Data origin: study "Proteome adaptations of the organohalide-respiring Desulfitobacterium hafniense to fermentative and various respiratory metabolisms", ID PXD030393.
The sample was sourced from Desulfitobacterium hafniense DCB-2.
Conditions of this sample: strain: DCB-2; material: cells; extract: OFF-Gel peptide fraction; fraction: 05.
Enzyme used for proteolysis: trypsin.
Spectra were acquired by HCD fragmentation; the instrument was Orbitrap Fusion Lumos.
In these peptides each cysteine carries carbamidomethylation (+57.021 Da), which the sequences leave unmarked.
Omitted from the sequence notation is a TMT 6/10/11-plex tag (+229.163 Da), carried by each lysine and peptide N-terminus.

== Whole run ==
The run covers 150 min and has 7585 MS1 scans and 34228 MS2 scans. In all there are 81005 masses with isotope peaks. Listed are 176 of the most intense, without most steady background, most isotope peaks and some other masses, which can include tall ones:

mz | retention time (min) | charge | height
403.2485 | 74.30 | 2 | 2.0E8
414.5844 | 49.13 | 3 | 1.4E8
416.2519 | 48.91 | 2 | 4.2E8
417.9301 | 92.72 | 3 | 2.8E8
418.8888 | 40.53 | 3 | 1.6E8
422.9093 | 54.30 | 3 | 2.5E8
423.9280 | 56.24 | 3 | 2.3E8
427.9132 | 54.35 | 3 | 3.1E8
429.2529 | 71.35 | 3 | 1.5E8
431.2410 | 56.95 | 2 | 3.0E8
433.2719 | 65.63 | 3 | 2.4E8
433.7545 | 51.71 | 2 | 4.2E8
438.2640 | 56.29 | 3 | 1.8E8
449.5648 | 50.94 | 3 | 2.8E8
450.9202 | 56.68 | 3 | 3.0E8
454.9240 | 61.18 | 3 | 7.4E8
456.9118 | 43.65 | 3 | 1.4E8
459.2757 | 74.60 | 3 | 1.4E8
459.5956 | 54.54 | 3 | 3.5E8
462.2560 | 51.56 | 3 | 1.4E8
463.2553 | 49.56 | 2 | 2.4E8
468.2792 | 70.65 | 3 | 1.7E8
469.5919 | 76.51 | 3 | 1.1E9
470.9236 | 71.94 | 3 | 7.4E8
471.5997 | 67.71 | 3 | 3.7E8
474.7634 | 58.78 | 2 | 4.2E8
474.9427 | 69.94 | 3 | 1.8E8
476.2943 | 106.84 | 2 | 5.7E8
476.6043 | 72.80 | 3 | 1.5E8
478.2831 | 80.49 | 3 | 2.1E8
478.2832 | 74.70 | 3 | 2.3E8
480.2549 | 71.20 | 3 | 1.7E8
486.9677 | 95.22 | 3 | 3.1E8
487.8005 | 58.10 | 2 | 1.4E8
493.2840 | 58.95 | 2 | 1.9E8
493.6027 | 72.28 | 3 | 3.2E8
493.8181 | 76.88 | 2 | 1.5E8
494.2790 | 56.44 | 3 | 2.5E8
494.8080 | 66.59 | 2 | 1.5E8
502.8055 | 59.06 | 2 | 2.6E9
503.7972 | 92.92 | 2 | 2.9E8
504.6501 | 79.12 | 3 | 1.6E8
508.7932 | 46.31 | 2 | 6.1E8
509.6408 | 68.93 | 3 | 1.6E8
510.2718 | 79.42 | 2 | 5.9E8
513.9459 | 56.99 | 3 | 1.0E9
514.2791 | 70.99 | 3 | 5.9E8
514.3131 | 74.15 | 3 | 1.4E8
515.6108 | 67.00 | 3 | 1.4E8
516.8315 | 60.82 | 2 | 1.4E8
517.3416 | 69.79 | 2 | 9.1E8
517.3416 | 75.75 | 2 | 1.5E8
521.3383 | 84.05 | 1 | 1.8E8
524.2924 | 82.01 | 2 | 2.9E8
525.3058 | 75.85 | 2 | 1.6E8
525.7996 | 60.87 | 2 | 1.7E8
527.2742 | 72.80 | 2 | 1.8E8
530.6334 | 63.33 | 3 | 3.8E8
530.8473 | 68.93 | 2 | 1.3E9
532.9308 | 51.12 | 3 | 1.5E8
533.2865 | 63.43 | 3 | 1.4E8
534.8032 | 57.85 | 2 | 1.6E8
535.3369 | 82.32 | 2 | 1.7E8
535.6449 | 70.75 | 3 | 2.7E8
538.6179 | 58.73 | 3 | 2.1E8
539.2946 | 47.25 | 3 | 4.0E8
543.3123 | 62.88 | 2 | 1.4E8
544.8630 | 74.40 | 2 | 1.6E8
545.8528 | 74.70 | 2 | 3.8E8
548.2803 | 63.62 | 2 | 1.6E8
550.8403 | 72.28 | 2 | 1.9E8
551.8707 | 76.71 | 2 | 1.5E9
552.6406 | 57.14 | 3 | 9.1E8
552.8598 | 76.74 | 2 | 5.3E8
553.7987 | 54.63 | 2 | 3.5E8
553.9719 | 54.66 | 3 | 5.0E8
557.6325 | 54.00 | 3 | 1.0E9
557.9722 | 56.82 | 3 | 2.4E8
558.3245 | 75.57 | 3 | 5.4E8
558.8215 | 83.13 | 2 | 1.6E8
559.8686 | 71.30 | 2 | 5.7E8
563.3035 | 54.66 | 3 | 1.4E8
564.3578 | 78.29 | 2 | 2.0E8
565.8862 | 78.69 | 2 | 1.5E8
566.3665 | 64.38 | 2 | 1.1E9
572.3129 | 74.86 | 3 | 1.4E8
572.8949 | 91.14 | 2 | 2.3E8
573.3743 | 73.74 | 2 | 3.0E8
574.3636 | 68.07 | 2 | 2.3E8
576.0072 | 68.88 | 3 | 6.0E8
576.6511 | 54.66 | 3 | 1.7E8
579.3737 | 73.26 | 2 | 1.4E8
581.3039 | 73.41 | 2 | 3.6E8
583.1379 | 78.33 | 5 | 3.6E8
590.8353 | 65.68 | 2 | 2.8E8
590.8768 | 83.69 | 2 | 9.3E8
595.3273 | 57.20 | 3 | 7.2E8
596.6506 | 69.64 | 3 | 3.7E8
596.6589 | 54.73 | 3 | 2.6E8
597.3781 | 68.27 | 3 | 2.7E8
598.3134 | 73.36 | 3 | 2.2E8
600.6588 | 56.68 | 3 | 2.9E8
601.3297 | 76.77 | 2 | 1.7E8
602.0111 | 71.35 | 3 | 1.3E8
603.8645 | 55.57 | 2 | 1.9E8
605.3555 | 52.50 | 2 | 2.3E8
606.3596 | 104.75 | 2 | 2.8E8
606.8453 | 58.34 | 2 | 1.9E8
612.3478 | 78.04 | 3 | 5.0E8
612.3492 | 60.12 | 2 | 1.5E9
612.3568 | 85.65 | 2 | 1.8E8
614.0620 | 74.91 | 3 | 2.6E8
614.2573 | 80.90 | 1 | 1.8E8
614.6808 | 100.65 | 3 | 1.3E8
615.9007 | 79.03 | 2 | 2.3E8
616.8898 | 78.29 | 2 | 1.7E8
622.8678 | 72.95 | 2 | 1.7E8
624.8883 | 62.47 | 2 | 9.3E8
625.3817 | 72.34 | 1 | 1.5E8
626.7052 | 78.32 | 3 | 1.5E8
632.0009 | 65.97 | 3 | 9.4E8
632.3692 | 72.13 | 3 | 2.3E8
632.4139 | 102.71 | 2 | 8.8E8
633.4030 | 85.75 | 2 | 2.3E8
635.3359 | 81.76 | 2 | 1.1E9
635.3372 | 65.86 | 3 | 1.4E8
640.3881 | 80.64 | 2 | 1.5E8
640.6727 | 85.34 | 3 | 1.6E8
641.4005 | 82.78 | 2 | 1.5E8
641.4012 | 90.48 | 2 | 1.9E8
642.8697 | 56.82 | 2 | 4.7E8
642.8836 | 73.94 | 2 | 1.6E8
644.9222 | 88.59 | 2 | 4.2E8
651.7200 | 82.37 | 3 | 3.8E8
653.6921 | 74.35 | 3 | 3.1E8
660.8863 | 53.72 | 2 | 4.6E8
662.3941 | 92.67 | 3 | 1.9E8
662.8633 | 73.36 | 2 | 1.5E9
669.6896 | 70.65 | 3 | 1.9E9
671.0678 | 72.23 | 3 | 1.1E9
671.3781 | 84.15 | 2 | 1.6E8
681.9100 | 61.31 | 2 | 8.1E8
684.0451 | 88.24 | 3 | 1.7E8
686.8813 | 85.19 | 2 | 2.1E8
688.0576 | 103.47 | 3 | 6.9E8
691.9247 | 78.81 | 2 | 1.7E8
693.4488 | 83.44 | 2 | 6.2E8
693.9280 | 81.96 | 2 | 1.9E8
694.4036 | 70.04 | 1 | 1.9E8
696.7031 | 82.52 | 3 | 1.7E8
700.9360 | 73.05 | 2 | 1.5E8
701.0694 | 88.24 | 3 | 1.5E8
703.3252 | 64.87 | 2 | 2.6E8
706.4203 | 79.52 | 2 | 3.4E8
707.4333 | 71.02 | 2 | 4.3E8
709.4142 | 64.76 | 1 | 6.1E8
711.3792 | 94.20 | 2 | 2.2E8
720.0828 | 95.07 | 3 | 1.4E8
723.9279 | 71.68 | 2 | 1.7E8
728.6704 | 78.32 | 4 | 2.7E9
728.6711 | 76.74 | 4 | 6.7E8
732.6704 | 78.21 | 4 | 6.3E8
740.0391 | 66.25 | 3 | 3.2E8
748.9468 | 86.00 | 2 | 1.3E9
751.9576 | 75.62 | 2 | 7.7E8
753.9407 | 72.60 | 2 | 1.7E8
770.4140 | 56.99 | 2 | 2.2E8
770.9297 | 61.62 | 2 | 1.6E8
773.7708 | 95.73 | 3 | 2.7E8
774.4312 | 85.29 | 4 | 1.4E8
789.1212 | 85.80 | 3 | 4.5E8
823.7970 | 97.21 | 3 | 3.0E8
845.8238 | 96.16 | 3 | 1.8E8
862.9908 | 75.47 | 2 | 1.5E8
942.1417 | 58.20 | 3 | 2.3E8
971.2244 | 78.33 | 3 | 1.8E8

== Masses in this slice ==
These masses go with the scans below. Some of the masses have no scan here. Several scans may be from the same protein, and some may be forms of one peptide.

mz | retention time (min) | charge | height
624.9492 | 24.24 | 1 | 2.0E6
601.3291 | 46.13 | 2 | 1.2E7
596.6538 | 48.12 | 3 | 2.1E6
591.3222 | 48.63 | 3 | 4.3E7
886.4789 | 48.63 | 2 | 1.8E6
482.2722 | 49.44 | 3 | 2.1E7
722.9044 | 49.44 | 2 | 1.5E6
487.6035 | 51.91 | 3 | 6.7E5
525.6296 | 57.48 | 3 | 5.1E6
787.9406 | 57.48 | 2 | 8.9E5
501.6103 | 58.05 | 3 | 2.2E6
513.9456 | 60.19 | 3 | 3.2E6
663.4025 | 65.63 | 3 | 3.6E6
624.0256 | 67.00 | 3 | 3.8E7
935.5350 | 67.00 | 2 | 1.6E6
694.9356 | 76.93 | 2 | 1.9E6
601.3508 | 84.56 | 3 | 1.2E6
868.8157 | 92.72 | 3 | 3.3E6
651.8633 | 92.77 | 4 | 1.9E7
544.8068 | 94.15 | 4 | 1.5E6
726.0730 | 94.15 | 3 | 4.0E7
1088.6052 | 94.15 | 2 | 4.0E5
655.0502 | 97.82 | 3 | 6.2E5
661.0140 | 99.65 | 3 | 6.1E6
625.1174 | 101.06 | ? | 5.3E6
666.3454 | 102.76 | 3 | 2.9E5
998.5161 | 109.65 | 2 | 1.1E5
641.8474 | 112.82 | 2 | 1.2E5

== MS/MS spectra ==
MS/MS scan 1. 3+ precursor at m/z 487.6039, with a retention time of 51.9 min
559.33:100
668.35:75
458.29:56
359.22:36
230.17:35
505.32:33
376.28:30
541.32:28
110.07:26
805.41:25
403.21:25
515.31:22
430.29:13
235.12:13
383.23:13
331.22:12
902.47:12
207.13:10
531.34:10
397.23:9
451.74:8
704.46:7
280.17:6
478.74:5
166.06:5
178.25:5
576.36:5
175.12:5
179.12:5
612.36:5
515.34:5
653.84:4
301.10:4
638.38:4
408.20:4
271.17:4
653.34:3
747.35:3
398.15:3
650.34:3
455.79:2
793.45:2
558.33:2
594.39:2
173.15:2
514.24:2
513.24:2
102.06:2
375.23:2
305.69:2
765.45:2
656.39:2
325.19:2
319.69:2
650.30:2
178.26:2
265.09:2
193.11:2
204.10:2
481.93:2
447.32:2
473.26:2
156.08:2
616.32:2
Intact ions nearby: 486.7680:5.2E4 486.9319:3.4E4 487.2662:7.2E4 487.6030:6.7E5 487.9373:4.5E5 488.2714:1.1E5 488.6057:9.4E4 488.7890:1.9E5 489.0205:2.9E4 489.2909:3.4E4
Ranked matches:
1. EVTPHM(+31.99)EK (prob. 90%)
Fragment annotation: E immonium = 102.06, H immonium = 110.07, internal PH-CO = 207.13, tag ion = 230.17, internal PH = 235.12, internal HM(+31.99) = 301.10, a1 = 331.22, b1 = 359.22, y1 = 376.28, b5^2 = 397.23, internal PHM(+31.99) = 398.15, y4^2 = 403.21, a2 = 430.29, y5^2 = 451.74, b2 = 458.29, b6^2 = 478.74, y2 = 505.32, a3 = 531.34, b3-H2O = 541.32, b3 = 559.33, b4-H2O = 638.38, y3-H2O = 650.34, b4 = 656.39, y3 = 668.35, a5 = 765.45, b5 = 793.45, y4 = 805.41, y5 = 902.47

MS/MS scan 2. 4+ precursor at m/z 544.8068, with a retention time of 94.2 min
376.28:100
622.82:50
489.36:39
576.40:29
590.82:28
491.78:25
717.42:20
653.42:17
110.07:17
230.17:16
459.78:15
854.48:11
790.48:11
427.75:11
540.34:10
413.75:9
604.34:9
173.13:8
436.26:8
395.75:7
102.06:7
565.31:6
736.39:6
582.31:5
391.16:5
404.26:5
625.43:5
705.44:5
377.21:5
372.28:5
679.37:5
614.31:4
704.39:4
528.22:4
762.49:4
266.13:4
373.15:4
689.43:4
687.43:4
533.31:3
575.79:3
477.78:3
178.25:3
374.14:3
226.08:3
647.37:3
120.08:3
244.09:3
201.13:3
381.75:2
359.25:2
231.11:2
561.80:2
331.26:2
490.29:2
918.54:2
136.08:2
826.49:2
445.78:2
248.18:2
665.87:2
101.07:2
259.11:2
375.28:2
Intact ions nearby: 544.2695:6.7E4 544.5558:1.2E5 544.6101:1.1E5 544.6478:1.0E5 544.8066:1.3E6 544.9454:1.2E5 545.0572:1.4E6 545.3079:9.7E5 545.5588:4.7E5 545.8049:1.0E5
Ranked matches:
1. M(+15.99)INLHQFDLNESIK (prob. 99%)
Fragment annotation: Q immonium = 101.07, E immonium = 102.06, H immonium = 110.07, F immonium = 120.08, internal SI-CO = 173.13, internal SI = 201.13, internal NE-H2O = 226.08, tag ion = 230.17, internal NE = 244.09, internal HQ = 266.13, y1-NH3 = 359.25, y1 = 376.28, b1 = 377.21, internal QFD = 391.16, b5^2 = 427.75, y2 = 489.36, b2 = 490.29, b6^2 = 491.78, internal HQFD = 528.22, b3-CH4SO = 540.34, b7^2 = 565.31, y3 = 576.40, b3 = 604.34, b8-NH3^2 = 614.31, b8^2 = 622.82, b4-CH4SO = 653.42, b9^2 = 679.37, y4-H2O = 687.43, a4 = 689.43, y4 = 705.44, b4 = 717.42, b10^2 = 736.39, b5-CH4SO = 790.48, a5 = 826.49, b5 = 854.48, b6-CH4SO = 918.54

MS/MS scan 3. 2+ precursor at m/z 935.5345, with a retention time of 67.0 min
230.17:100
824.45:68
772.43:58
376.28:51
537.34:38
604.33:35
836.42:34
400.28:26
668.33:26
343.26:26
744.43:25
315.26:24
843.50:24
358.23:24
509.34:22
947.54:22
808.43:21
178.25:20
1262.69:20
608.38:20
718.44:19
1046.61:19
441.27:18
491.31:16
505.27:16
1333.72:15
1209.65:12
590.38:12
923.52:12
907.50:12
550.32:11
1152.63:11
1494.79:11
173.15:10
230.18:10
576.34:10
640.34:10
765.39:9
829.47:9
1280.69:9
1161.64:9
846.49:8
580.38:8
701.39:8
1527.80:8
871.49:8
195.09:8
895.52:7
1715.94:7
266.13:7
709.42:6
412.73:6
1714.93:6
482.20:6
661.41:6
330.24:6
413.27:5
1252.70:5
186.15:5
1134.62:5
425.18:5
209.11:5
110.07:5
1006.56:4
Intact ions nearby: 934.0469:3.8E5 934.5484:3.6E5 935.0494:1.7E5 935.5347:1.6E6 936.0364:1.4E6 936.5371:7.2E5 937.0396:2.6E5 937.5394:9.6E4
Ranked matches:
1. IGHATDVTQGAVDK (prob. 99%)
Fragment annotation: H immonium = 110.07, internal GH = 195.09, internal HA = 209.11, tag ion = 230.17, internal GHA = 266.13, a1 = 315.26, b1 = 343.26, y1 = 376.28, b2 = 400.28, internal HATD = 425.18, y2 = 491.31, a3 = 509.34, b3 = 537.34, a4 = 580.38, y3 = 590.38, b4 = 608.38, y4 = 661.41, b5 = 709.42, y5 = 718.44, b6 = 824.45, y6-NH3 = 829.47, y6 = 846.49, a7 = 895.52, b7 = 923.52, y7 = 947.54, b8-H2O = 1006.56, y8 = 1046.61, b9-H2O = 1134.62, b9 = 1152.63, y9 = 1161.64, b10 = 1209.65, a11 = 1252.70, y10 = 1262.69, b11 = 1280.69, y11 = 1333.72, b13 = 1494.79, y13 = 1527.80

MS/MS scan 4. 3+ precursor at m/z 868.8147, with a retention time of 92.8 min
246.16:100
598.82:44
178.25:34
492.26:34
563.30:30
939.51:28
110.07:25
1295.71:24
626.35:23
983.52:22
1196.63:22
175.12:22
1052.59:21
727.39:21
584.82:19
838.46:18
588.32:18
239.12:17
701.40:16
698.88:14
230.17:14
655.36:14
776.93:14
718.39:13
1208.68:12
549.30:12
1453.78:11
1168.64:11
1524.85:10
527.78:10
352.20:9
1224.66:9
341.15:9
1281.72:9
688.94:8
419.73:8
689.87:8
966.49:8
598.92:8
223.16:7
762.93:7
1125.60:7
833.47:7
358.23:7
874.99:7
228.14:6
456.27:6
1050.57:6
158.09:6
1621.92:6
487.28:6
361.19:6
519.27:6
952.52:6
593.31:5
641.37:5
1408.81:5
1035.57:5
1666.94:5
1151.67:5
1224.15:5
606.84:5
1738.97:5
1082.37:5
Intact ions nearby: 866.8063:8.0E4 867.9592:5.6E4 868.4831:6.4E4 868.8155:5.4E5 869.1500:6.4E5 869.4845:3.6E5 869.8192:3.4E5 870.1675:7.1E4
Ranked matches:
1. QERPQDAAAISGVLTHINLDAR (prob. 99%)
Fragment annotation: H immonium = 110.07, y1-NH3 = 158.09, y1 = 175.12, internal IN = 228.14, tag ion = 230.17, internal TH = 239.12, y2 = 246.16, internal PQD = 341.15, internal LTH = 352.20, b1 = 358.23, y3 = 361.19, y7^2 = 419.73, b2 = 487.28, b6^2 = 492.26, b7-NH3^2 = 519.27, b7^2 = 527.78, b8^2 = 563.30, y5 = 588.32, b9^2 = 598.82, b3-NH3 = 626.35, b10^2 = 655.36, b11-H2O^2 = 689.87, b11^2 = 698.88, y6 = 701.40, b12-H2O^2 = 718.39, b12^2 = 727.39, b13^2 = 776.93, b14^2 = 833.47, y7 = 838.46, b15-H2O^2 = 874.99, y8 = 939.51, b16^2 = 952.52, b6-NH3 = 966.49, b6 = 983.52, y9-NH3 = 1035.57, y9 = 1052.59, b8 = 1125.60, y10 = 1151.67, a9 = 1168.64, b9 = 1196.63, y11 = 1208.68, y12 = 1295.71, y13 = 1408.81, b12 = 1453.78, y16 = 1621.92

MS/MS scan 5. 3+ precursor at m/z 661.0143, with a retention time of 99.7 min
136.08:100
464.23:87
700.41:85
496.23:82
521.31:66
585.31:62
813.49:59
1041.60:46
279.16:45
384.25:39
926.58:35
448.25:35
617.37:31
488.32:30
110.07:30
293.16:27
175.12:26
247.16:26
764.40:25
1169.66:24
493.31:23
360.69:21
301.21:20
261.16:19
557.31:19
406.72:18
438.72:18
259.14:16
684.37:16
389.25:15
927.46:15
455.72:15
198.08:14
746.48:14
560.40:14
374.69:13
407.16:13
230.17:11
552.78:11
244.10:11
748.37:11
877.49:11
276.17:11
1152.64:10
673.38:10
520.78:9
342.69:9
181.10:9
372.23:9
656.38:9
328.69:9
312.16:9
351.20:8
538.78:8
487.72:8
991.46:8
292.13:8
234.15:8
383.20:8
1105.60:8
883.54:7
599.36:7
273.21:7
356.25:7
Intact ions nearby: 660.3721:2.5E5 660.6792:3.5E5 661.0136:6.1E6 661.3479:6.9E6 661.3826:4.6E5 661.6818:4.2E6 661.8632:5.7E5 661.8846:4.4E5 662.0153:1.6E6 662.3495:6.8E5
Ranked matches:
1. AM(+15.99)HYQDLIM(+15.99)EVLTR (prob. 99%)
Fragment annotation: H immonium = 110.07, Y immonium = 136.08, y1 = 175.12, tag ion = 230.17, internal QD = 244.10, y2-NH3 = 259.14, a1 = 273.21, y2 = 276.17, internal YQ = 292.13, b3^2 = 293.16, b1 = 301.21, y3-NH3 = 372.23, b4^2 = 374.69, b2-CH4SO = 384.25, y3 = 389.25, internal YQD = 407.16, b5^2 = 438.72, b2 = 448.25, b6-NH3^2 = 487.72, y4 = 488.32, b6^2 = 496.23, b3-CH4SO = 521.31, b7^2 = 552.78, a3 = 557.31, b3 = 585.31, y5-H2O = 599.36, y5 = 617.37, b4-CH4SO = 684.37, y6-CH4SO = 700.41, b4 = 748.37, y6 = 764.40, y7-CH4SO = 813.49, y7 = 877.49, y8-CH4SO = 926.58, b6-CH4SO = 927.46, b6 = 991.46, y9-CH4SO = 1041.60, y9 = 1105.60, y10-CH4SO = 1169.66

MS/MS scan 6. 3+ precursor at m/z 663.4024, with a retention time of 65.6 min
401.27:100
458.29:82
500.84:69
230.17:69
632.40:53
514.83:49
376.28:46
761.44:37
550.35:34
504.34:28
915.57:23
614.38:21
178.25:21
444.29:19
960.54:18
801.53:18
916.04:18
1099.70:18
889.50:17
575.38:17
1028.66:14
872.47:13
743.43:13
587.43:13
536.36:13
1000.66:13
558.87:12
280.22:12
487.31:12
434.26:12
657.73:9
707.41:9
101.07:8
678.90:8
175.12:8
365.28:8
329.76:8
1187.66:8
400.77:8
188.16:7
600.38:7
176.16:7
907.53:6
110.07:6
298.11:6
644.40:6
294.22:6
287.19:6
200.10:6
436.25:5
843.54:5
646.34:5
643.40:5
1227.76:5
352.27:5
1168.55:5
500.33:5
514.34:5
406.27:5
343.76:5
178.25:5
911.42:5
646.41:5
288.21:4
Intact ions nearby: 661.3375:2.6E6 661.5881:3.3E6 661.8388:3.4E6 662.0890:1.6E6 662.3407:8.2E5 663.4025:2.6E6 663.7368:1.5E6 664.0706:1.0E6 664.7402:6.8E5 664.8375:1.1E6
Ranked matches:
1. KVDNLAQEGAQK (prob. 99%)
Fragment annotation: Q immonium = 101.07, internal AQ = 200.10, tag ion = 230.17, b1^2 = 294.22, b2^2 = 343.76, y1 = 376.28, b3^2 = 401.27, y6-H2O^2 = 436.25, b4^2 = 458.29, y2-NH3 = 487.31, y2 = 504.34, b5^2 = 514.83, b6^2 = 550.35, y3 = 575.38, b1 = 587.43, b7^2 = 614.38, y4 = 632.40, p-NH3^3 = 657.73, b8^2 = 678.90, b9^2 = 707.41, y5-H2O = 743.43, y5 = 761.44, b3 = 801.53, y6-NH3 = 872.47, y6 = 889.50, b4 = 915.57, y7 = 960.54, a5 = 1000.66, b5 = 1028.66, b6 = 1099.70, y9 = 1187.66, b7 = 1227.76

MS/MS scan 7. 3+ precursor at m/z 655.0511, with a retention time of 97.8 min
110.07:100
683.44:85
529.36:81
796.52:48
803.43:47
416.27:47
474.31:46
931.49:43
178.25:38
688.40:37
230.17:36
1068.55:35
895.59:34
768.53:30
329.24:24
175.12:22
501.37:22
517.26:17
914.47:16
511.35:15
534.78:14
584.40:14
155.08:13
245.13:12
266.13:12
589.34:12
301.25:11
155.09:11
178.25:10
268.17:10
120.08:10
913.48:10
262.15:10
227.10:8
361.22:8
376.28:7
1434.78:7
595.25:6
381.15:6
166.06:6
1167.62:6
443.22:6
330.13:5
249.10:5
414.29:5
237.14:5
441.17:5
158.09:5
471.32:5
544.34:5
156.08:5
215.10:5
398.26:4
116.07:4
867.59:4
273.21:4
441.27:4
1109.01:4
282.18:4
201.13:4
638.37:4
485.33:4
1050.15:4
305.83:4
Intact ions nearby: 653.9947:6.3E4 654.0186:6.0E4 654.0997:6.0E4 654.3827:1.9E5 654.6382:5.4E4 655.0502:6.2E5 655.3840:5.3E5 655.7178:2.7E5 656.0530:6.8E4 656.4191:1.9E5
Ranked matches:
1. VSIPGLVHQDVDLVSR (prob. 99%)
Fragment annotation: H immonium = 110.07, internal PG = 155.08, y1-NH3 = 158.09, y1 = 175.12, internal SI = 201.13, internal DV = 215.10, tag ion = 230.17, internal VH = 237.14, y2-NH3 = 245.13, y2 = 262.15, internal HQ = 266.13, internal IPG = 268.17, a1 = 301.25, b1 = 329.24, internal DVD = 330.13, y3 = 361.22, internal HQD = 381.15, b2-H2O = 398.26, b2 = 416.27, internal DVDL = 443.22, y4 = 474.31, a3 = 501.37, b3-H2O = 511.35, b3 = 529.36, y9^2 = 534.78, y5 = 589.34, b10^2 = 638.37, b5 = 683.44, y6 = 688.40, a6 = 768.53, b6 = 796.52, y7 = 803.43, a7 = 867.59, b7 = 895.59, y8-H2O = 913.48, y8-NH3 = 914.47, y8 = 931.49, y9 = 1068.55, y10 = 1167.62, y13 = 1434.78

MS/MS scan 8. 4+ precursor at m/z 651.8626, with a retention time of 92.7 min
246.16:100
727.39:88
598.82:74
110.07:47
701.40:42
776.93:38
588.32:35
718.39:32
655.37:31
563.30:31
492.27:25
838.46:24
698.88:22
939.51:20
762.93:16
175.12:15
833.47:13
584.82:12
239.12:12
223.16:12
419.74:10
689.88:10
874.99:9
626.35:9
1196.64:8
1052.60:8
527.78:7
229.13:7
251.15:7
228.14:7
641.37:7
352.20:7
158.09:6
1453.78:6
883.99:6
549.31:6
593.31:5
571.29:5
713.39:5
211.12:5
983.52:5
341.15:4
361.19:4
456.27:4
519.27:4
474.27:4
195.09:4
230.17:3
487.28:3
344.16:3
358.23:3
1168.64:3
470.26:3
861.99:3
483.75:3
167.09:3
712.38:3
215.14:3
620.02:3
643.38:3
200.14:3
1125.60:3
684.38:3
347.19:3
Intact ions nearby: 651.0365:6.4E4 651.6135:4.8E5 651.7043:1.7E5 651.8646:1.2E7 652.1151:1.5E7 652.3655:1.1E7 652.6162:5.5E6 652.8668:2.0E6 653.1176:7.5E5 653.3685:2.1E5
The same neutral mass as scan 4, at another charge and at about the same time. The peaks in common include scan 4's y2, y3, y5, y6, y7, y7^2, y8 and y9.
Ranked matches:
1. QERPQDAAAISGVLTHINLDAR (prob. 99%)
Fragment annotation: H immonium = 110.07, y1-NH3 = 158.09, y1 = 175.12, internal IN-CO = 200.14, internal TH-CO = 211.12, internal LT = 215.14, internal HI-CO = 223.16, internal IN = 228.14, y2-NH3 = 229.13, tag ion = 230.17, internal TH = 239.12, y2 = 246.16, internal HI = 251.15, internal PQD = 341.15, y3-NH3 = 344.16, internal LTH = 352.20, b1 = 358.23, y3 = 361.19, y7^2 = 419.74, y8^2 = 470.26, y4 = 474.27, b6-NH3^2 = 483.75, b2 = 487.28, b6^2 = 492.27, b7-NH3^2 = 519.27, b7^2 = 527.78, b8^2 = 563.30, y5-NH3 = 571.29, y5 = 588.32, b9^2 = 598.82, b3-NH3 = 626.35, b3 = 643.38, b10^2 = 655.37, y6-NH3 = 684.38, b11-H2O^2 = 689.88, b11^2 = 698.88, y6 = 701.40, b12-H2O^2 = 718.39, b12^2 = 727.39, b13^2 = 776.93, b14^2 = 833.47, y7 = 838.46, b15-H2O^2 = 874.99, b15^2 = 883.99, y8 = 939.51, b6 = 983.52, y9 = 1052.60, b8 = 1125.60, a9 = 1168.64, b9 = 1196.64, b12 = 1453.78

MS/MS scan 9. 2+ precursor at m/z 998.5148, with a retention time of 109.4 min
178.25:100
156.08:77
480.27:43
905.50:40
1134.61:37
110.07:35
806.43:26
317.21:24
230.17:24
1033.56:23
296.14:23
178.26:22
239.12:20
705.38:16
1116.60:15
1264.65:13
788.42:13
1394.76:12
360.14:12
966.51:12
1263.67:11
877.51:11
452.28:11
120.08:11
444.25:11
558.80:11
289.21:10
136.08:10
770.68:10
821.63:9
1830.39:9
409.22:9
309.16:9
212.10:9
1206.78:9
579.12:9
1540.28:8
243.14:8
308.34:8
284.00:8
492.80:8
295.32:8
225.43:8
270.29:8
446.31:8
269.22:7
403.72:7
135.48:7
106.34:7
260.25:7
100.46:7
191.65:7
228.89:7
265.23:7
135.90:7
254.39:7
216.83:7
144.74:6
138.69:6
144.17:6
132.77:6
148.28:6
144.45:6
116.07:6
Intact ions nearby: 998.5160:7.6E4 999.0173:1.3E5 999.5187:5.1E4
Ranked matches:
1. SYPQTVQTFLELGM(+15.99)H (prob. 99%)
Fragment annotation: H immonium = 110.07, F immonium = 120.08, Y immonium = 136.08, y1 = 156.08, tag ion = 230.17, y2-CH4SO = 239.12, internal LE = 243.14, a1 = 289.21, y3-CH4SO = 296.14, b1 = 317.21, y3 = 360.14, y4-CH4SO = 409.22, a2 = 452.28, b2 = 480.27, b4 = 705.38, b5-H2O = 788.42, b5 = 806.43, a6 = 877.51, b6 = 905.50, p-CH4SO^2 = 966.51, b7 = 1033.56, b8-H2O = 1116.60, b8 = 1134.61, b9-H2O = 1263.67, b9-NH3 = 1264.65, b10 = 1394.76

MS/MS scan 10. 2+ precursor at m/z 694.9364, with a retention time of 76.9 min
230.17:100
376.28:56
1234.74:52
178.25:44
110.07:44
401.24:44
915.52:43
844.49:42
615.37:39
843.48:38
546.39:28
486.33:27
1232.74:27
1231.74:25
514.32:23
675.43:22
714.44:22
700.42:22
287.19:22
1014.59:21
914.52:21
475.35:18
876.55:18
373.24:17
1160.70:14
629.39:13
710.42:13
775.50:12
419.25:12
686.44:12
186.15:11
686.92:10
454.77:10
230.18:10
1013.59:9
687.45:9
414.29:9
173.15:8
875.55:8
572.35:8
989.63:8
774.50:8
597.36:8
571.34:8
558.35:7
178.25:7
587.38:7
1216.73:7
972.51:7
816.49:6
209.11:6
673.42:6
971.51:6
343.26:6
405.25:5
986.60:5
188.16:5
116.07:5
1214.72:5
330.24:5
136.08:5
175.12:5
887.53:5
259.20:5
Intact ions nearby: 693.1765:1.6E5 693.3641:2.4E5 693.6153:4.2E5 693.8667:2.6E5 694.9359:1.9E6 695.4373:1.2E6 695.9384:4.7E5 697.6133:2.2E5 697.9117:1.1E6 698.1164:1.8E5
Ranked matches:
1. GNLTVEAVK (prob. 99%)
Fragment annotation: tag ion = 230.17, a1 = 259.20, b1 = 287.19, a2 = 373.24, y1 = 376.28, b2 = 401.24, y2 = 475.35, a3 = 486.33, b3 = 514.32, y3 = 546.39, a4 = 587.38, b4-H2O = 597.36, b4 = 615.37, y4 = 675.43, b5 = 714.44, y5 = 774.50, b6 = 843.48, y6 = 875.55, b7 = 914.52, b8 = 1013.59

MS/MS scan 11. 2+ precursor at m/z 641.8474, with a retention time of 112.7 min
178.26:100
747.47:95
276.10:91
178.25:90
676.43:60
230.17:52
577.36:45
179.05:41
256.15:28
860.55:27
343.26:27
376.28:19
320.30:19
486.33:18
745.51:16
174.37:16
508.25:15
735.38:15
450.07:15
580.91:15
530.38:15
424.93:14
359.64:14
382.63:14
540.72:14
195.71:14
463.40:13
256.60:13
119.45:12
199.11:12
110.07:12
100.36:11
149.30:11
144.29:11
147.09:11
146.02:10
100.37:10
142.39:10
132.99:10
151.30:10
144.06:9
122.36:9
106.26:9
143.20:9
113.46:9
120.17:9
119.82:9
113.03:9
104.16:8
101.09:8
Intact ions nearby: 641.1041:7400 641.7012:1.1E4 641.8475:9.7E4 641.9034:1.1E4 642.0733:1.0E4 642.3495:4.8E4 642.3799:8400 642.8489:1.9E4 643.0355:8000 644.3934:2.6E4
Ranked matches:
1. IFSVAIM(+15.99)PC (prob. 99%)
Fragment annotation: y1 = 179.05, tag ion = 230.17, y2 = 276.10, b1 = 343.26, b3 = 577.36, b4 = 676.43, b5 = 747.47, b6 = 860.55

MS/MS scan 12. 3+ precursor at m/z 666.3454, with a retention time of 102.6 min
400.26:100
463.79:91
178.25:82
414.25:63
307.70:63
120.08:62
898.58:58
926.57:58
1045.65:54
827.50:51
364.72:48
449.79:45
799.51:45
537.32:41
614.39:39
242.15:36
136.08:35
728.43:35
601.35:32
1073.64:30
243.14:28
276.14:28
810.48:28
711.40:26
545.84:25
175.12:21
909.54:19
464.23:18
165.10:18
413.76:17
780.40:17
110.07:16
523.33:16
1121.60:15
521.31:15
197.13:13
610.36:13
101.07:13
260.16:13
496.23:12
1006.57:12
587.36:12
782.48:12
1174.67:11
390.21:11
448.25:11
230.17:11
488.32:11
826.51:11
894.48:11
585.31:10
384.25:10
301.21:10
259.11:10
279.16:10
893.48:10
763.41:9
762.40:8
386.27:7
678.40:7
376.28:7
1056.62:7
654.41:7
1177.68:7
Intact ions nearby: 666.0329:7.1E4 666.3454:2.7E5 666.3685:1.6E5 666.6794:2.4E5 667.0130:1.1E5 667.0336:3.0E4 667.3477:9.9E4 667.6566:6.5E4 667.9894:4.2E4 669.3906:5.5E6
Ranked matches:
1. AM(+15.99)HYQDLIM(+31.99)EVLTR (prob. 40%)
Fragment annotation: Q immonium = 101.07, H immonium = 110.07, Y immonium = 136.08, y1 = 175.12, tag ion = 230.17, b1 = 301.21, b2-CH4SO = 384.25, b2 = 448.25, y4 = 488.32, b6^2 = 496.23, b3-CH4SO = 521.31, b3 = 585.31, y6 = 780.40, y7 = 893.48, y7 iso1 = 894.48, y8 = 1006.57, y9 = 1121.60

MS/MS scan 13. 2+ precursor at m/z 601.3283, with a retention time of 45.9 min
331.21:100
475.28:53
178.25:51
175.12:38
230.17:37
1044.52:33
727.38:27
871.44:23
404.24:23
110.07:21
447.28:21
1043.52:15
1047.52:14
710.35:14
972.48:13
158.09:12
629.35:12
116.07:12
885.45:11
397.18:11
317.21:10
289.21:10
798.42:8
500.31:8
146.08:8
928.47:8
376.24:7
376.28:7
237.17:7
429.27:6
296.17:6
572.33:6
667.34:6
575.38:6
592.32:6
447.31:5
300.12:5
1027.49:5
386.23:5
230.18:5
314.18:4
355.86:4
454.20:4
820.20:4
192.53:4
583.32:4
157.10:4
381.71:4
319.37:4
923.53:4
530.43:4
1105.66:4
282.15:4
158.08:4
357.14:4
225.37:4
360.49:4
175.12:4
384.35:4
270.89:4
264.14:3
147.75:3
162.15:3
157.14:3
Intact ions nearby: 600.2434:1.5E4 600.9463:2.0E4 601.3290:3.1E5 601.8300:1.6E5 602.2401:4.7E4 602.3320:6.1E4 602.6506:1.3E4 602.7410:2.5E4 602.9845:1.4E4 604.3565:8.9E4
Ranked matches:
1. SSAPPSDGVR (prob. 99%)
Fragment annotation: internal GV = 157.10, y1-NH3 = 158.09, y1 = 175.12, tag ion = 230.17, internal PPS-H2O = 264.14, internal PPS = 282.15, a1 = 289.21, internal PSD = 300.12, y3-NH3 = 314.18, b1 = 317.21, y3 = 331.21, internal PSDG = 357.14, a2 = 376.24, b2-H2O = 386.23, internal PPSD = 397.18, b2 = 404.24, a3 = 447.28, internal PPSDG = 454.20, b3 = 475.28, b4 = 572.33, p-H2O^2 = 592.32, y7-NH3 = 710.35, y7 = 727.38, y8 = 798.42, b7 = 871.44, y9 = 885.45, b8 = 928.47

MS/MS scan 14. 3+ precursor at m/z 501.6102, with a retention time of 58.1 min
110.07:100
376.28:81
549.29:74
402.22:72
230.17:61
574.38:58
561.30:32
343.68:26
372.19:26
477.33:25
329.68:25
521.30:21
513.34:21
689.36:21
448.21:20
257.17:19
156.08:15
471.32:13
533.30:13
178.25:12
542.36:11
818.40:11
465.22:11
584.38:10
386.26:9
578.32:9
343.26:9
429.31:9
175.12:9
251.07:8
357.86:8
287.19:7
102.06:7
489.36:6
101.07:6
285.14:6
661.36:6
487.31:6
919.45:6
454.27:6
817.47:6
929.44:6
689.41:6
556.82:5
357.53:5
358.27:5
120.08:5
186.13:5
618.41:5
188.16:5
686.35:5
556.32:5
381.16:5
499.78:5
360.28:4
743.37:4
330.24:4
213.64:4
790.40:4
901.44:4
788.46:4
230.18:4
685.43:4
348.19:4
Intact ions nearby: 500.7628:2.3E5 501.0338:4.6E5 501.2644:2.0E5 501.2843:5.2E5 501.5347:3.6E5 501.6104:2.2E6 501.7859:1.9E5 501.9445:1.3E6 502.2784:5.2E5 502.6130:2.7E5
Ranked matches:
1. GDFHGADPTK (prob. 99%)
Fragment annotation: H immonium = 110.07, F immonium = 120.08, tag ion = 230.17, internal FH = 285.14, b1 = 287.19, b4^2 = 343.68, y1-H2O = 358.27, b5^2 = 372.19, y1 = 376.28, internal HGAD = 381.16, b2 = 402.22, b7^2 = 465.22, y2 = 477.33, a3 = 521.30, b3 = 549.29, y3 = 574.38, b4 = 686.35, y4 = 689.41, b5 = 743.37, y6 = 817.47, b7 = 929.44

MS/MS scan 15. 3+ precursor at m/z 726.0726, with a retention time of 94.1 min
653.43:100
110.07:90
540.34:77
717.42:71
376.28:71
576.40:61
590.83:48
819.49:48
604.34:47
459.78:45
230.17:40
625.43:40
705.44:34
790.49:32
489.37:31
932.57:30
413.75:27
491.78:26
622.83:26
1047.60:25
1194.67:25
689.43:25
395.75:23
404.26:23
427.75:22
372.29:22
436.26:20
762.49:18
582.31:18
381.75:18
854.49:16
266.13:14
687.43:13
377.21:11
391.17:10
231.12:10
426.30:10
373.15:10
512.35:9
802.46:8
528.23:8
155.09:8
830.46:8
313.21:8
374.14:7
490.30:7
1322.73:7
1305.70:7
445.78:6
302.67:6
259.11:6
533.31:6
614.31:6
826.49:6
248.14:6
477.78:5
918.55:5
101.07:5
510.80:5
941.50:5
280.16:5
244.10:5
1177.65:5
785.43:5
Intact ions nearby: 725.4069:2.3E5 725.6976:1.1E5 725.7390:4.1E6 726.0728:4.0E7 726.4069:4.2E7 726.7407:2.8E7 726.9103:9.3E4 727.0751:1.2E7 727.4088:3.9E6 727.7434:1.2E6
Same neutral mass as scan 2, in a different charge state and at about the same time. Shared peaks include scan 2's b5, b5^2, b6^2, b8^2, y1, y2, y3 and y4.
Ranked matches:
1. M(+15.99)INLHQFDLNESIK (prob. 99%)
Fragment annotation: Q immonium = 101.07, H immonium = 110.07, tag ion = 230.17, internal NE = 244.10, internal HQ = 266.13, y1 = 376.28, b1 = 377.21, internal QFD = 391.17, b2-CH4SO = 426.30, b5^2 = 427.75, y2 = 489.37, b2 = 490.30, b6^2 = 491.78, internal HQFD = 528.23, b3-CH4SO = 540.34, y3 = 576.40, b3 = 604.34, b8-NH3^2 = 614.31, b8^2 = 622.83, b4-CH4SO = 653.43, y4-H2O = 687.43, a4 = 689.43, y4 = 705.44, b4 = 717.42, b5-CH4SO = 790.49, y5-NH3 = 802.46, y5 = 819.49, a5 = 826.49, b5 = 854.49, b6-CH4SO = 918.55, y6 = 932.57, y7 = 1047.60, y8-NH3 = 1177.65, y8 = 1194.67, y9-NH3 = 1305.70, y9 = 1322.73

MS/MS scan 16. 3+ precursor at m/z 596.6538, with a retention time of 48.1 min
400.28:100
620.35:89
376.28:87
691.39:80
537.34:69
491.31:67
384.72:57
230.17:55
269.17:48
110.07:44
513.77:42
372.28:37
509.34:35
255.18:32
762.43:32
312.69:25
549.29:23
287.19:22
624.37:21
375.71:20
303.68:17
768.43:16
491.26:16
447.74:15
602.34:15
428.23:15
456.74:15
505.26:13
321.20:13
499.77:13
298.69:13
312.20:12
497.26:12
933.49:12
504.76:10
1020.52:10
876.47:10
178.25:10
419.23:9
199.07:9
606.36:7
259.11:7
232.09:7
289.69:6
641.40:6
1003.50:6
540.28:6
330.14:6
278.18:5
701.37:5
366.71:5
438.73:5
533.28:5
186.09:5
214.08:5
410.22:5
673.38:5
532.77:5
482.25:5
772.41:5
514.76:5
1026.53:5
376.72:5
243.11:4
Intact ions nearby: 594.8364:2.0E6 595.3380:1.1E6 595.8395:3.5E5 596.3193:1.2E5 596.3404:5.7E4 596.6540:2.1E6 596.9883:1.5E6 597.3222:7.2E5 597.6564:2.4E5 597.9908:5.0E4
Ranked matches: no peptide assigned

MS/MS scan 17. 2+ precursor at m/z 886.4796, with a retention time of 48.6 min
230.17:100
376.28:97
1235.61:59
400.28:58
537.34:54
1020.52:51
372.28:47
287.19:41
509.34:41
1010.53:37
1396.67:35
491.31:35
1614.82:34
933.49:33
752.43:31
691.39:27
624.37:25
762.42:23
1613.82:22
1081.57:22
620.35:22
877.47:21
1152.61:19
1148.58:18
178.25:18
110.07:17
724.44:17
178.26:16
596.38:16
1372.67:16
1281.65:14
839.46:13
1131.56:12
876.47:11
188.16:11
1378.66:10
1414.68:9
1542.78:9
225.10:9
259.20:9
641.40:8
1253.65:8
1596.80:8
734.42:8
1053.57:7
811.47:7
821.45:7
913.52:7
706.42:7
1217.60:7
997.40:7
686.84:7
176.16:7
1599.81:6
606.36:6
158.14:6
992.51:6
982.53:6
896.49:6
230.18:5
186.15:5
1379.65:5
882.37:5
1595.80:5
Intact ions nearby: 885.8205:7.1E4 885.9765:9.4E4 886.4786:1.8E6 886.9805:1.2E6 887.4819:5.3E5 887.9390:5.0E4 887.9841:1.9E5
Ranked matches:
1. GLHSQSGNAAEDK (prob. 99%)
Fragment annotation: H immonium = 110.07, internal HS = 225.10, tag ion = 230.17, a1 = 259.20, b1 = 287.19, a2 = 372.28, y1 = 376.28, b2 = 400.28, y2 = 491.31, a3 = 509.34, b3 = 537.34, a4 = 596.38, b4-H2O = 606.36, y3 = 620.35, b4 = 624.37, y11^2 = 686.84, y4 = 691.39, a5 = 724.44, b5-H2O = 734.42, b5 = 752.43, y5 = 762.42, a6 = 811.47, b6-H2O = 821.45, b6 = 839.46, y6 = 876.47, p-H2O^2 = 877.47, b7 = 896.49, y7 = 933.49, a8 = 982.53, b8-H2O = 992.51, b8 = 1010.53, y8 = 1020.52, a9 = 1053.57, b9 = 1081.57, y9-NH3 = 1131.56, y9 = 1148.58, b10 = 1152.61, y10-H2O = 1217.60, y10 = 1235.61, a11 = 1253.65, b11 = 1281.65, y11 = 1372.67, b12-H2O = 1378.66, b12-NH3 = 1379.65, b12 = 1396.67

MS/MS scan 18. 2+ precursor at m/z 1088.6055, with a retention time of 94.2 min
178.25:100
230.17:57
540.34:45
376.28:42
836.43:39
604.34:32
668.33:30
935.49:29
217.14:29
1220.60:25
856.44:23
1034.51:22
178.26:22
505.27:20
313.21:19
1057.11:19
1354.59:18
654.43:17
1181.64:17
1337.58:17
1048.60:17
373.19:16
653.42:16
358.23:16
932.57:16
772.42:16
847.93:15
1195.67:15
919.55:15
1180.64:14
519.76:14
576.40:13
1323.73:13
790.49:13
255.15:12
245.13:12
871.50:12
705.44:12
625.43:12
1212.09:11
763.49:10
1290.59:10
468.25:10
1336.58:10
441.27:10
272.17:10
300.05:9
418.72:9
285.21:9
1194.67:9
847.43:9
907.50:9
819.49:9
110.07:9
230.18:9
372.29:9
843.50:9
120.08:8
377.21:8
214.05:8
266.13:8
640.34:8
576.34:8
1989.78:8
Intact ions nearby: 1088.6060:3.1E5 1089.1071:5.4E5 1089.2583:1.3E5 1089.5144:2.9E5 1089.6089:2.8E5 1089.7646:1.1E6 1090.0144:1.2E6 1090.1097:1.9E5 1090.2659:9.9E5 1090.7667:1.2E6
Same neutral mass as scan 15, in a different charge state and at about the same time. Shared peaks include scan 15's b1, b3, y1, y3, y4, y5, y6 and y8.
Ranked matches:
1. M(+15.99)INLHQFDLNESIK (prob. 90%)
Fragment annotation: H immonium = 110.07, F immonium = 120.08, tag ion = 230.17, y1 = 376.28, b1 = 377.21, b3-CH4SO = 540.34, a3 = 576.34, y3 = 576.40, b3 = 604.34, b4-CH4SO = 653.42, y4 = 705.44, b5-CH4SO = 790.49, y5 = 819.49, y6 = 932.57, b8-CH4SO = 1180.64, b8-CH4SO iso1 = 1181.64, y8 = 1194.67

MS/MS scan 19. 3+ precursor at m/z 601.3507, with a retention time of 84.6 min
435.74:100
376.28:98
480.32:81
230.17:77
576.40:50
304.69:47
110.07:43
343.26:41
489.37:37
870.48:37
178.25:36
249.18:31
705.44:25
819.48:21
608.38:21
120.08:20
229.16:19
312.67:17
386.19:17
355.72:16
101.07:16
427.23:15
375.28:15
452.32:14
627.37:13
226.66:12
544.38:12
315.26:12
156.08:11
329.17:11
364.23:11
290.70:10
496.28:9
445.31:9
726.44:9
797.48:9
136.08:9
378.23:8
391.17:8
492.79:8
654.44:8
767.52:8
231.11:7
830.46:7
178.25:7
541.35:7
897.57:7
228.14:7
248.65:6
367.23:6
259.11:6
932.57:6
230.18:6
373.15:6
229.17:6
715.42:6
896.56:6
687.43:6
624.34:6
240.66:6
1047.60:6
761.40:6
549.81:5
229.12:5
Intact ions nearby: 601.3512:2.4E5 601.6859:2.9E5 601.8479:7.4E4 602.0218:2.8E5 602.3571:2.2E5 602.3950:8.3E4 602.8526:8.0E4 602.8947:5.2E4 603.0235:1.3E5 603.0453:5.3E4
Relative to scan 15, the neutral mass is about 374.17 Da lighter. Shared peaks include scan 15's y1, y2, y3, y4, y5, y6 and y7. Moved by the same mass, divided by the ion's charge: scan 15's b4 to 343.26 (b1 here), b5 to 480.32 (b2 here), b5^2 to 240.66 (b2^2 here), b6^2 to 304.69 (b3^2 here), b8^2 to 435.74 (b5^2 here).
Ranked matches:
1. LHQFDLNESIK (prob. 99%)
Fragment annotation: Q immonium = 101.07, H immonium = 110.07, F immonium = 120.08, internal LN = 228.14, internal DL = 229.12, tag ion = 230.17, b2^2 = 240.66, b3^2 = 304.69, a1 = 315.26, b1 = 343.26, y1 = 376.28, b4^2 = 378.23, internal QFD = 391.17, b5-NH3^2 = 427.23, b5^2 = 435.74, a2 = 452.32, b2 = 480.32, y2 = 489.37, y3 = 576.40, b3 = 608.38, y4-H2O = 687.43, y4 = 705.44, y5 = 819.48, b5 = 870.48, y6 = 932.57, y7 = 1047.60

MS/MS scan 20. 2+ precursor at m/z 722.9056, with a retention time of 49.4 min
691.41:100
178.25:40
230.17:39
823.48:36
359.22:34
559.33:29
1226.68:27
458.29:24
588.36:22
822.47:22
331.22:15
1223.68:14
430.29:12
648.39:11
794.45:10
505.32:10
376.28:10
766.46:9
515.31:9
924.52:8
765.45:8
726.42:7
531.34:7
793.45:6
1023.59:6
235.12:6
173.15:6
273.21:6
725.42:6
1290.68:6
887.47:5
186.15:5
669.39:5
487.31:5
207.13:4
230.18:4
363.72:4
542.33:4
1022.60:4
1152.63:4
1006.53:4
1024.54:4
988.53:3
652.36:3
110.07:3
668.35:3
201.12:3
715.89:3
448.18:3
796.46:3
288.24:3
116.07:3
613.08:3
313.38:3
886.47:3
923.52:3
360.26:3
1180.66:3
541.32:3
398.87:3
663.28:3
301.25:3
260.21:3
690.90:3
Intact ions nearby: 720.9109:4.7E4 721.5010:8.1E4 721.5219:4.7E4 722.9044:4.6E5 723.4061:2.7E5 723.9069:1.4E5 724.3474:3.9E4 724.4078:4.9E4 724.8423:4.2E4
Compared with scan 1, the neutral mass is about 15.99 Da lighter. Recurring here: that scan's b1, b2, b3, b5, y1 and y2. Shifted by that mass: that scan's y3 to 652.36, y5 to 886.47.
Ranked matches:
1. EVTPHM(+15.99)EK (prob. 99%)
Fragment annotation: H immonium = 110.07, tag ion = 230.17, a1 = 331.22, b1 = 359.22, y1 = 376.28, a2 = 430.29, b2 = 458.29, y2-H2O = 487.31, y2 = 505.32, a3 = 531.34, b3-H2O = 541.32, b3 = 559.33, y3-CH4SO = 588.36, y3 = 652.36, p-CH4SO^2 = 690.90, y4-CH4SO = 725.42, a5 = 765.45, b5 = 793.45, y5-CH4SO = 822.47, y5 = 886.47, y6-CH4SO = 923.52, y7-CH4SO = 1022.60

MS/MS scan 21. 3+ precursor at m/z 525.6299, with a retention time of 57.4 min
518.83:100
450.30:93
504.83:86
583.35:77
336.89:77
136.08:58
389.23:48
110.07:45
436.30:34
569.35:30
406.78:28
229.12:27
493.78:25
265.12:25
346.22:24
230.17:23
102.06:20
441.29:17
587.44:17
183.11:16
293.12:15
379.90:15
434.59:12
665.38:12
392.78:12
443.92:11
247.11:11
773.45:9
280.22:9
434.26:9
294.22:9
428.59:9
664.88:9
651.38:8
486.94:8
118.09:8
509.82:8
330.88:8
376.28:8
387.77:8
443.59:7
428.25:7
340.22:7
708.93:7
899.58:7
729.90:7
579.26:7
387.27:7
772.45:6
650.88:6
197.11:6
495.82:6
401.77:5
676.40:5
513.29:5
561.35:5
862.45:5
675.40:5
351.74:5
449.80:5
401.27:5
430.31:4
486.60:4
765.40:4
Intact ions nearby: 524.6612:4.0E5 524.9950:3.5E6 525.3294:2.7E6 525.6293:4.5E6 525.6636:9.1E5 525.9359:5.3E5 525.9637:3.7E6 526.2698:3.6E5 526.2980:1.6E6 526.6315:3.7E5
Ranked matches:
1. KPQSHEYEV (prob. 99%)
Fragment annotation: E immonium = 102.06, H immonium = 110.07, y1 = 118.09, Y immonium = 136.08, y2-H2O = 229.12, tag ion = 230.17, internal EY-CO = 265.12, internal EY = 293.12, b1^2 = 294.22, b3^2 = 406.78, b4-H2O^2 = 441.29, b4^2 = 450.30, b5-H2O^2 = 509.82, b5^2 = 518.83, internal PQSHE = 579.26, b6^2 = 583.35, b1 = 587.44, b7^2 = 664.88, b7^2 iso1 = 665.38, b4 = 899.58

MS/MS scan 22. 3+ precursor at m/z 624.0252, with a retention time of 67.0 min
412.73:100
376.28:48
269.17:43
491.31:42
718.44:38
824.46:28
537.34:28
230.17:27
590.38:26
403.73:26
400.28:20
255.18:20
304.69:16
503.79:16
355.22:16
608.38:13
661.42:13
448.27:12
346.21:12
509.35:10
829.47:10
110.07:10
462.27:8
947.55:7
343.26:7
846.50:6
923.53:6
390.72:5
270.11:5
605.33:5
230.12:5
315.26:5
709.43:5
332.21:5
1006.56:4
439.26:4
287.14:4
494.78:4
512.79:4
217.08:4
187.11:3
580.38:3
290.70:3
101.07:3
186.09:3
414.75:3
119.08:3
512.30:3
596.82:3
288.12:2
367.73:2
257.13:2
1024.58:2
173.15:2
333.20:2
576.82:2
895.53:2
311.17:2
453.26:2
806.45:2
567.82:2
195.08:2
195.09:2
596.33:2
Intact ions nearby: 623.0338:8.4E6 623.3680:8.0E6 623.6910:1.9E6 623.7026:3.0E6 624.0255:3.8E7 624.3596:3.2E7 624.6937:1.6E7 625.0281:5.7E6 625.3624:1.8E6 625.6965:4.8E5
The same neutral mass as scan 3, in a different charge state and at about the same time. Recurring here: scan 3's b7, y1, y2, y3, y4, y5, y6 and y7.
Ranked matches:
1. IGHATDVTQGAVDK (prob. 99%)
Fragment annotation: Q immonium = 101.07, H immonium = 110.07, internal QG = 186.09, internal GH = 195.09, internal TD = 217.08, internal TQ = 230.12, tag ion = 230.17, internal QGA = 257.13, b3^2 = 269.17, internal ATD-H2O = 270.11, internal TQG = 287.14, internal ATD = 288.12, b4^2 = 304.69, a1 = 315.26, b1 = 343.26, b5-H2O^2 = 346.21, b5^2 = 355.22, y1 = 376.28, b2 = 400.28, b6-H2O^2 = 403.73, b6^2 = 412.73, y6-H2O^2 = 414.75, b7-H2O^2 = 453.26, b7^2 = 462.27, y2 = 491.31, b8-H2O^2 = 503.79, a3 = 509.35, b8^2 = 512.79, b3 = 537.34, b9-H2O^2 = 567.82, b9^2 = 576.82, a4 = 580.38, y3 = 590.38, b10-H2O^2 = 596.33, b10-NH3^2 = 596.82, b10^2 = 605.33, b4 = 608.38, y4 = 661.42, b5 = 709.43, y5 = 718.44, b6-H2O = 806.45, b6 = 824.46, y6-NH3 = 829.47, y6 = 846.50, a7 = 895.53, b7 = 923.53, y7 = 947.55, b8-H2O = 1006.56, b8 = 1024.58

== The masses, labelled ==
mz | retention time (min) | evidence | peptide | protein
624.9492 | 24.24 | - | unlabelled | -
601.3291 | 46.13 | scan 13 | SSAPPSDGVR | Hydrogenase, Fe-only (B8FXM1)
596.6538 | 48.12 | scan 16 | unlabelled | -
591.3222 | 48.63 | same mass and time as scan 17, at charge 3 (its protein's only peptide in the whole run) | GLHSQSGNAAEDK | dTDP-4-dehydrorhamnose 3,5-epimerase (B8FTT7) (rests on one peptide)
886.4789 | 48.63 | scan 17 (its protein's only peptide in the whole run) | GLHSQSGNAAEDK | dTDP-4-dehydrorhamnose 3,5-epimerase (B8FTT7) (rests on one peptide)
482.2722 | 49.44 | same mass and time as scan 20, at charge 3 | EVTPHM(+15.99)EK | Methyl-accepting chemotaxis sensory transducer (B8FPD3)
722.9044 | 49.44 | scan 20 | EVTPHM(+15.99)EK | Methyl-accepting chemotaxis sensory transducer (B8FPD3)
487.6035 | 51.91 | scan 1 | EVTPHM(+31.99)EK | Methyl-accepting chemotaxis sensory transducer (B8FPD3)
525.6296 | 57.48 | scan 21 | KPQSHEYEV | Hydrogenase, Fe-only (B8FXM1)
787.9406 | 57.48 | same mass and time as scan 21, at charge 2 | KPQSHEYEV | Hydrogenase, Fe-only (B8FXM1)
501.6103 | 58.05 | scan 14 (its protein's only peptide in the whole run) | GDFHGADPTK | P-type Ca(2+) transporter (B8FSE2) (rests on one peptide)
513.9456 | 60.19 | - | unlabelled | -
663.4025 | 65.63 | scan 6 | KVDNLAQEGAQK | Methyl-accepting chemotaxis sensory transducer (B8FVJ6)
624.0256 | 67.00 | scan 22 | IGHATDVTQGAVDK | Methyl-accepting chemotaxis sensory transducer (B8FPD3)
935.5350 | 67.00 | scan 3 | IGHATDVTQGAVDK | Methyl-accepting chemotaxis sensory transducer (B8FPD3)
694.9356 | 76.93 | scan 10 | GNLTVEAVK | Methyl-accepting chemotaxis sensory transducer (B8FPD3)
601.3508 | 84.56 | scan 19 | LHQFDLNESIK | Methyl-accepting chemotaxis sensory transducer (B8FVJ6)
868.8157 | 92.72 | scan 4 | QERPQDAAAISGVLTHINLDAR | RNAP delta factor (B8FZ88)
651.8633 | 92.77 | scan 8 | QERPQDAAAISGVLTHINLDAR | RNAP delta factor (B8FZ88)
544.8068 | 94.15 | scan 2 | M(+15.99)INLHQFDLNESIK | Methyl-accepting chemotaxis sensory transducer (B8FVJ6)
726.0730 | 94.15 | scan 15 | M(+15.99)INLHQFDLNESIK | Methyl-accepting chemotaxis sensory transducer (B8FVJ6)
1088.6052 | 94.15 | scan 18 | M(+15.99)INLHQFDLNESIK | Methyl-accepting chemotaxis sensory transducer (B8FVJ6)
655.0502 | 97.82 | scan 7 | VSIPGLVHQDVDLVSR | Ribonuclease, Rne/Rng family (B8FUS4)
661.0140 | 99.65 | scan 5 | AM(+15.99)HYQDLIM(+15.99)EVLTR | RNAP delta factor (B8FZ88)
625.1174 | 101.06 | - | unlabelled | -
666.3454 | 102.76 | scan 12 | AM(+15.99)HYQDLIM(+31.99)EVLTR (only a guess) | RNAP delta factor (B8FZ88), if the peptide is right
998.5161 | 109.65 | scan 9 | SYPQTVQTFLELGM(+15.99)H | DUF1858 domain-containing protein (B8FT69)
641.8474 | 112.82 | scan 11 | IFSVAIM(+15.99)PC | Hydrogenase, Fe-only (B8FXM1)

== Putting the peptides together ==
- Scans 1, 3, 10, 20 and 22: 3 peptides of Methyl-accepting chemotaxis sensory transducer (Dhaf_1610, B8FPD3). These scans cover residues 153-160, 233-241 and 367-380 of its 572 residues.
- Scans 2, 6, 15, 18 and 19: 3 peptides of Methyl-accepting chemotaxis sensory transducer (Dhaf_4393, B8FVJ6). These scans cover residues 1-14 and 225-236 of its 415 residues.
- Scans 4, 5 and 8: 2 peptides of RNAP delta factor (Dhaf_4845, B8FZ88). These scans cover residues 33-68 of its 145 residues. Scan 12 may belong here too.
- Scans 11, 13 and 21: 3 peptides of Hydrogenase, Fe-only (Dhaf_4621, B8FXM1). These scans cover residues 274-282, 450-459 and 519-527 of its 527 residues.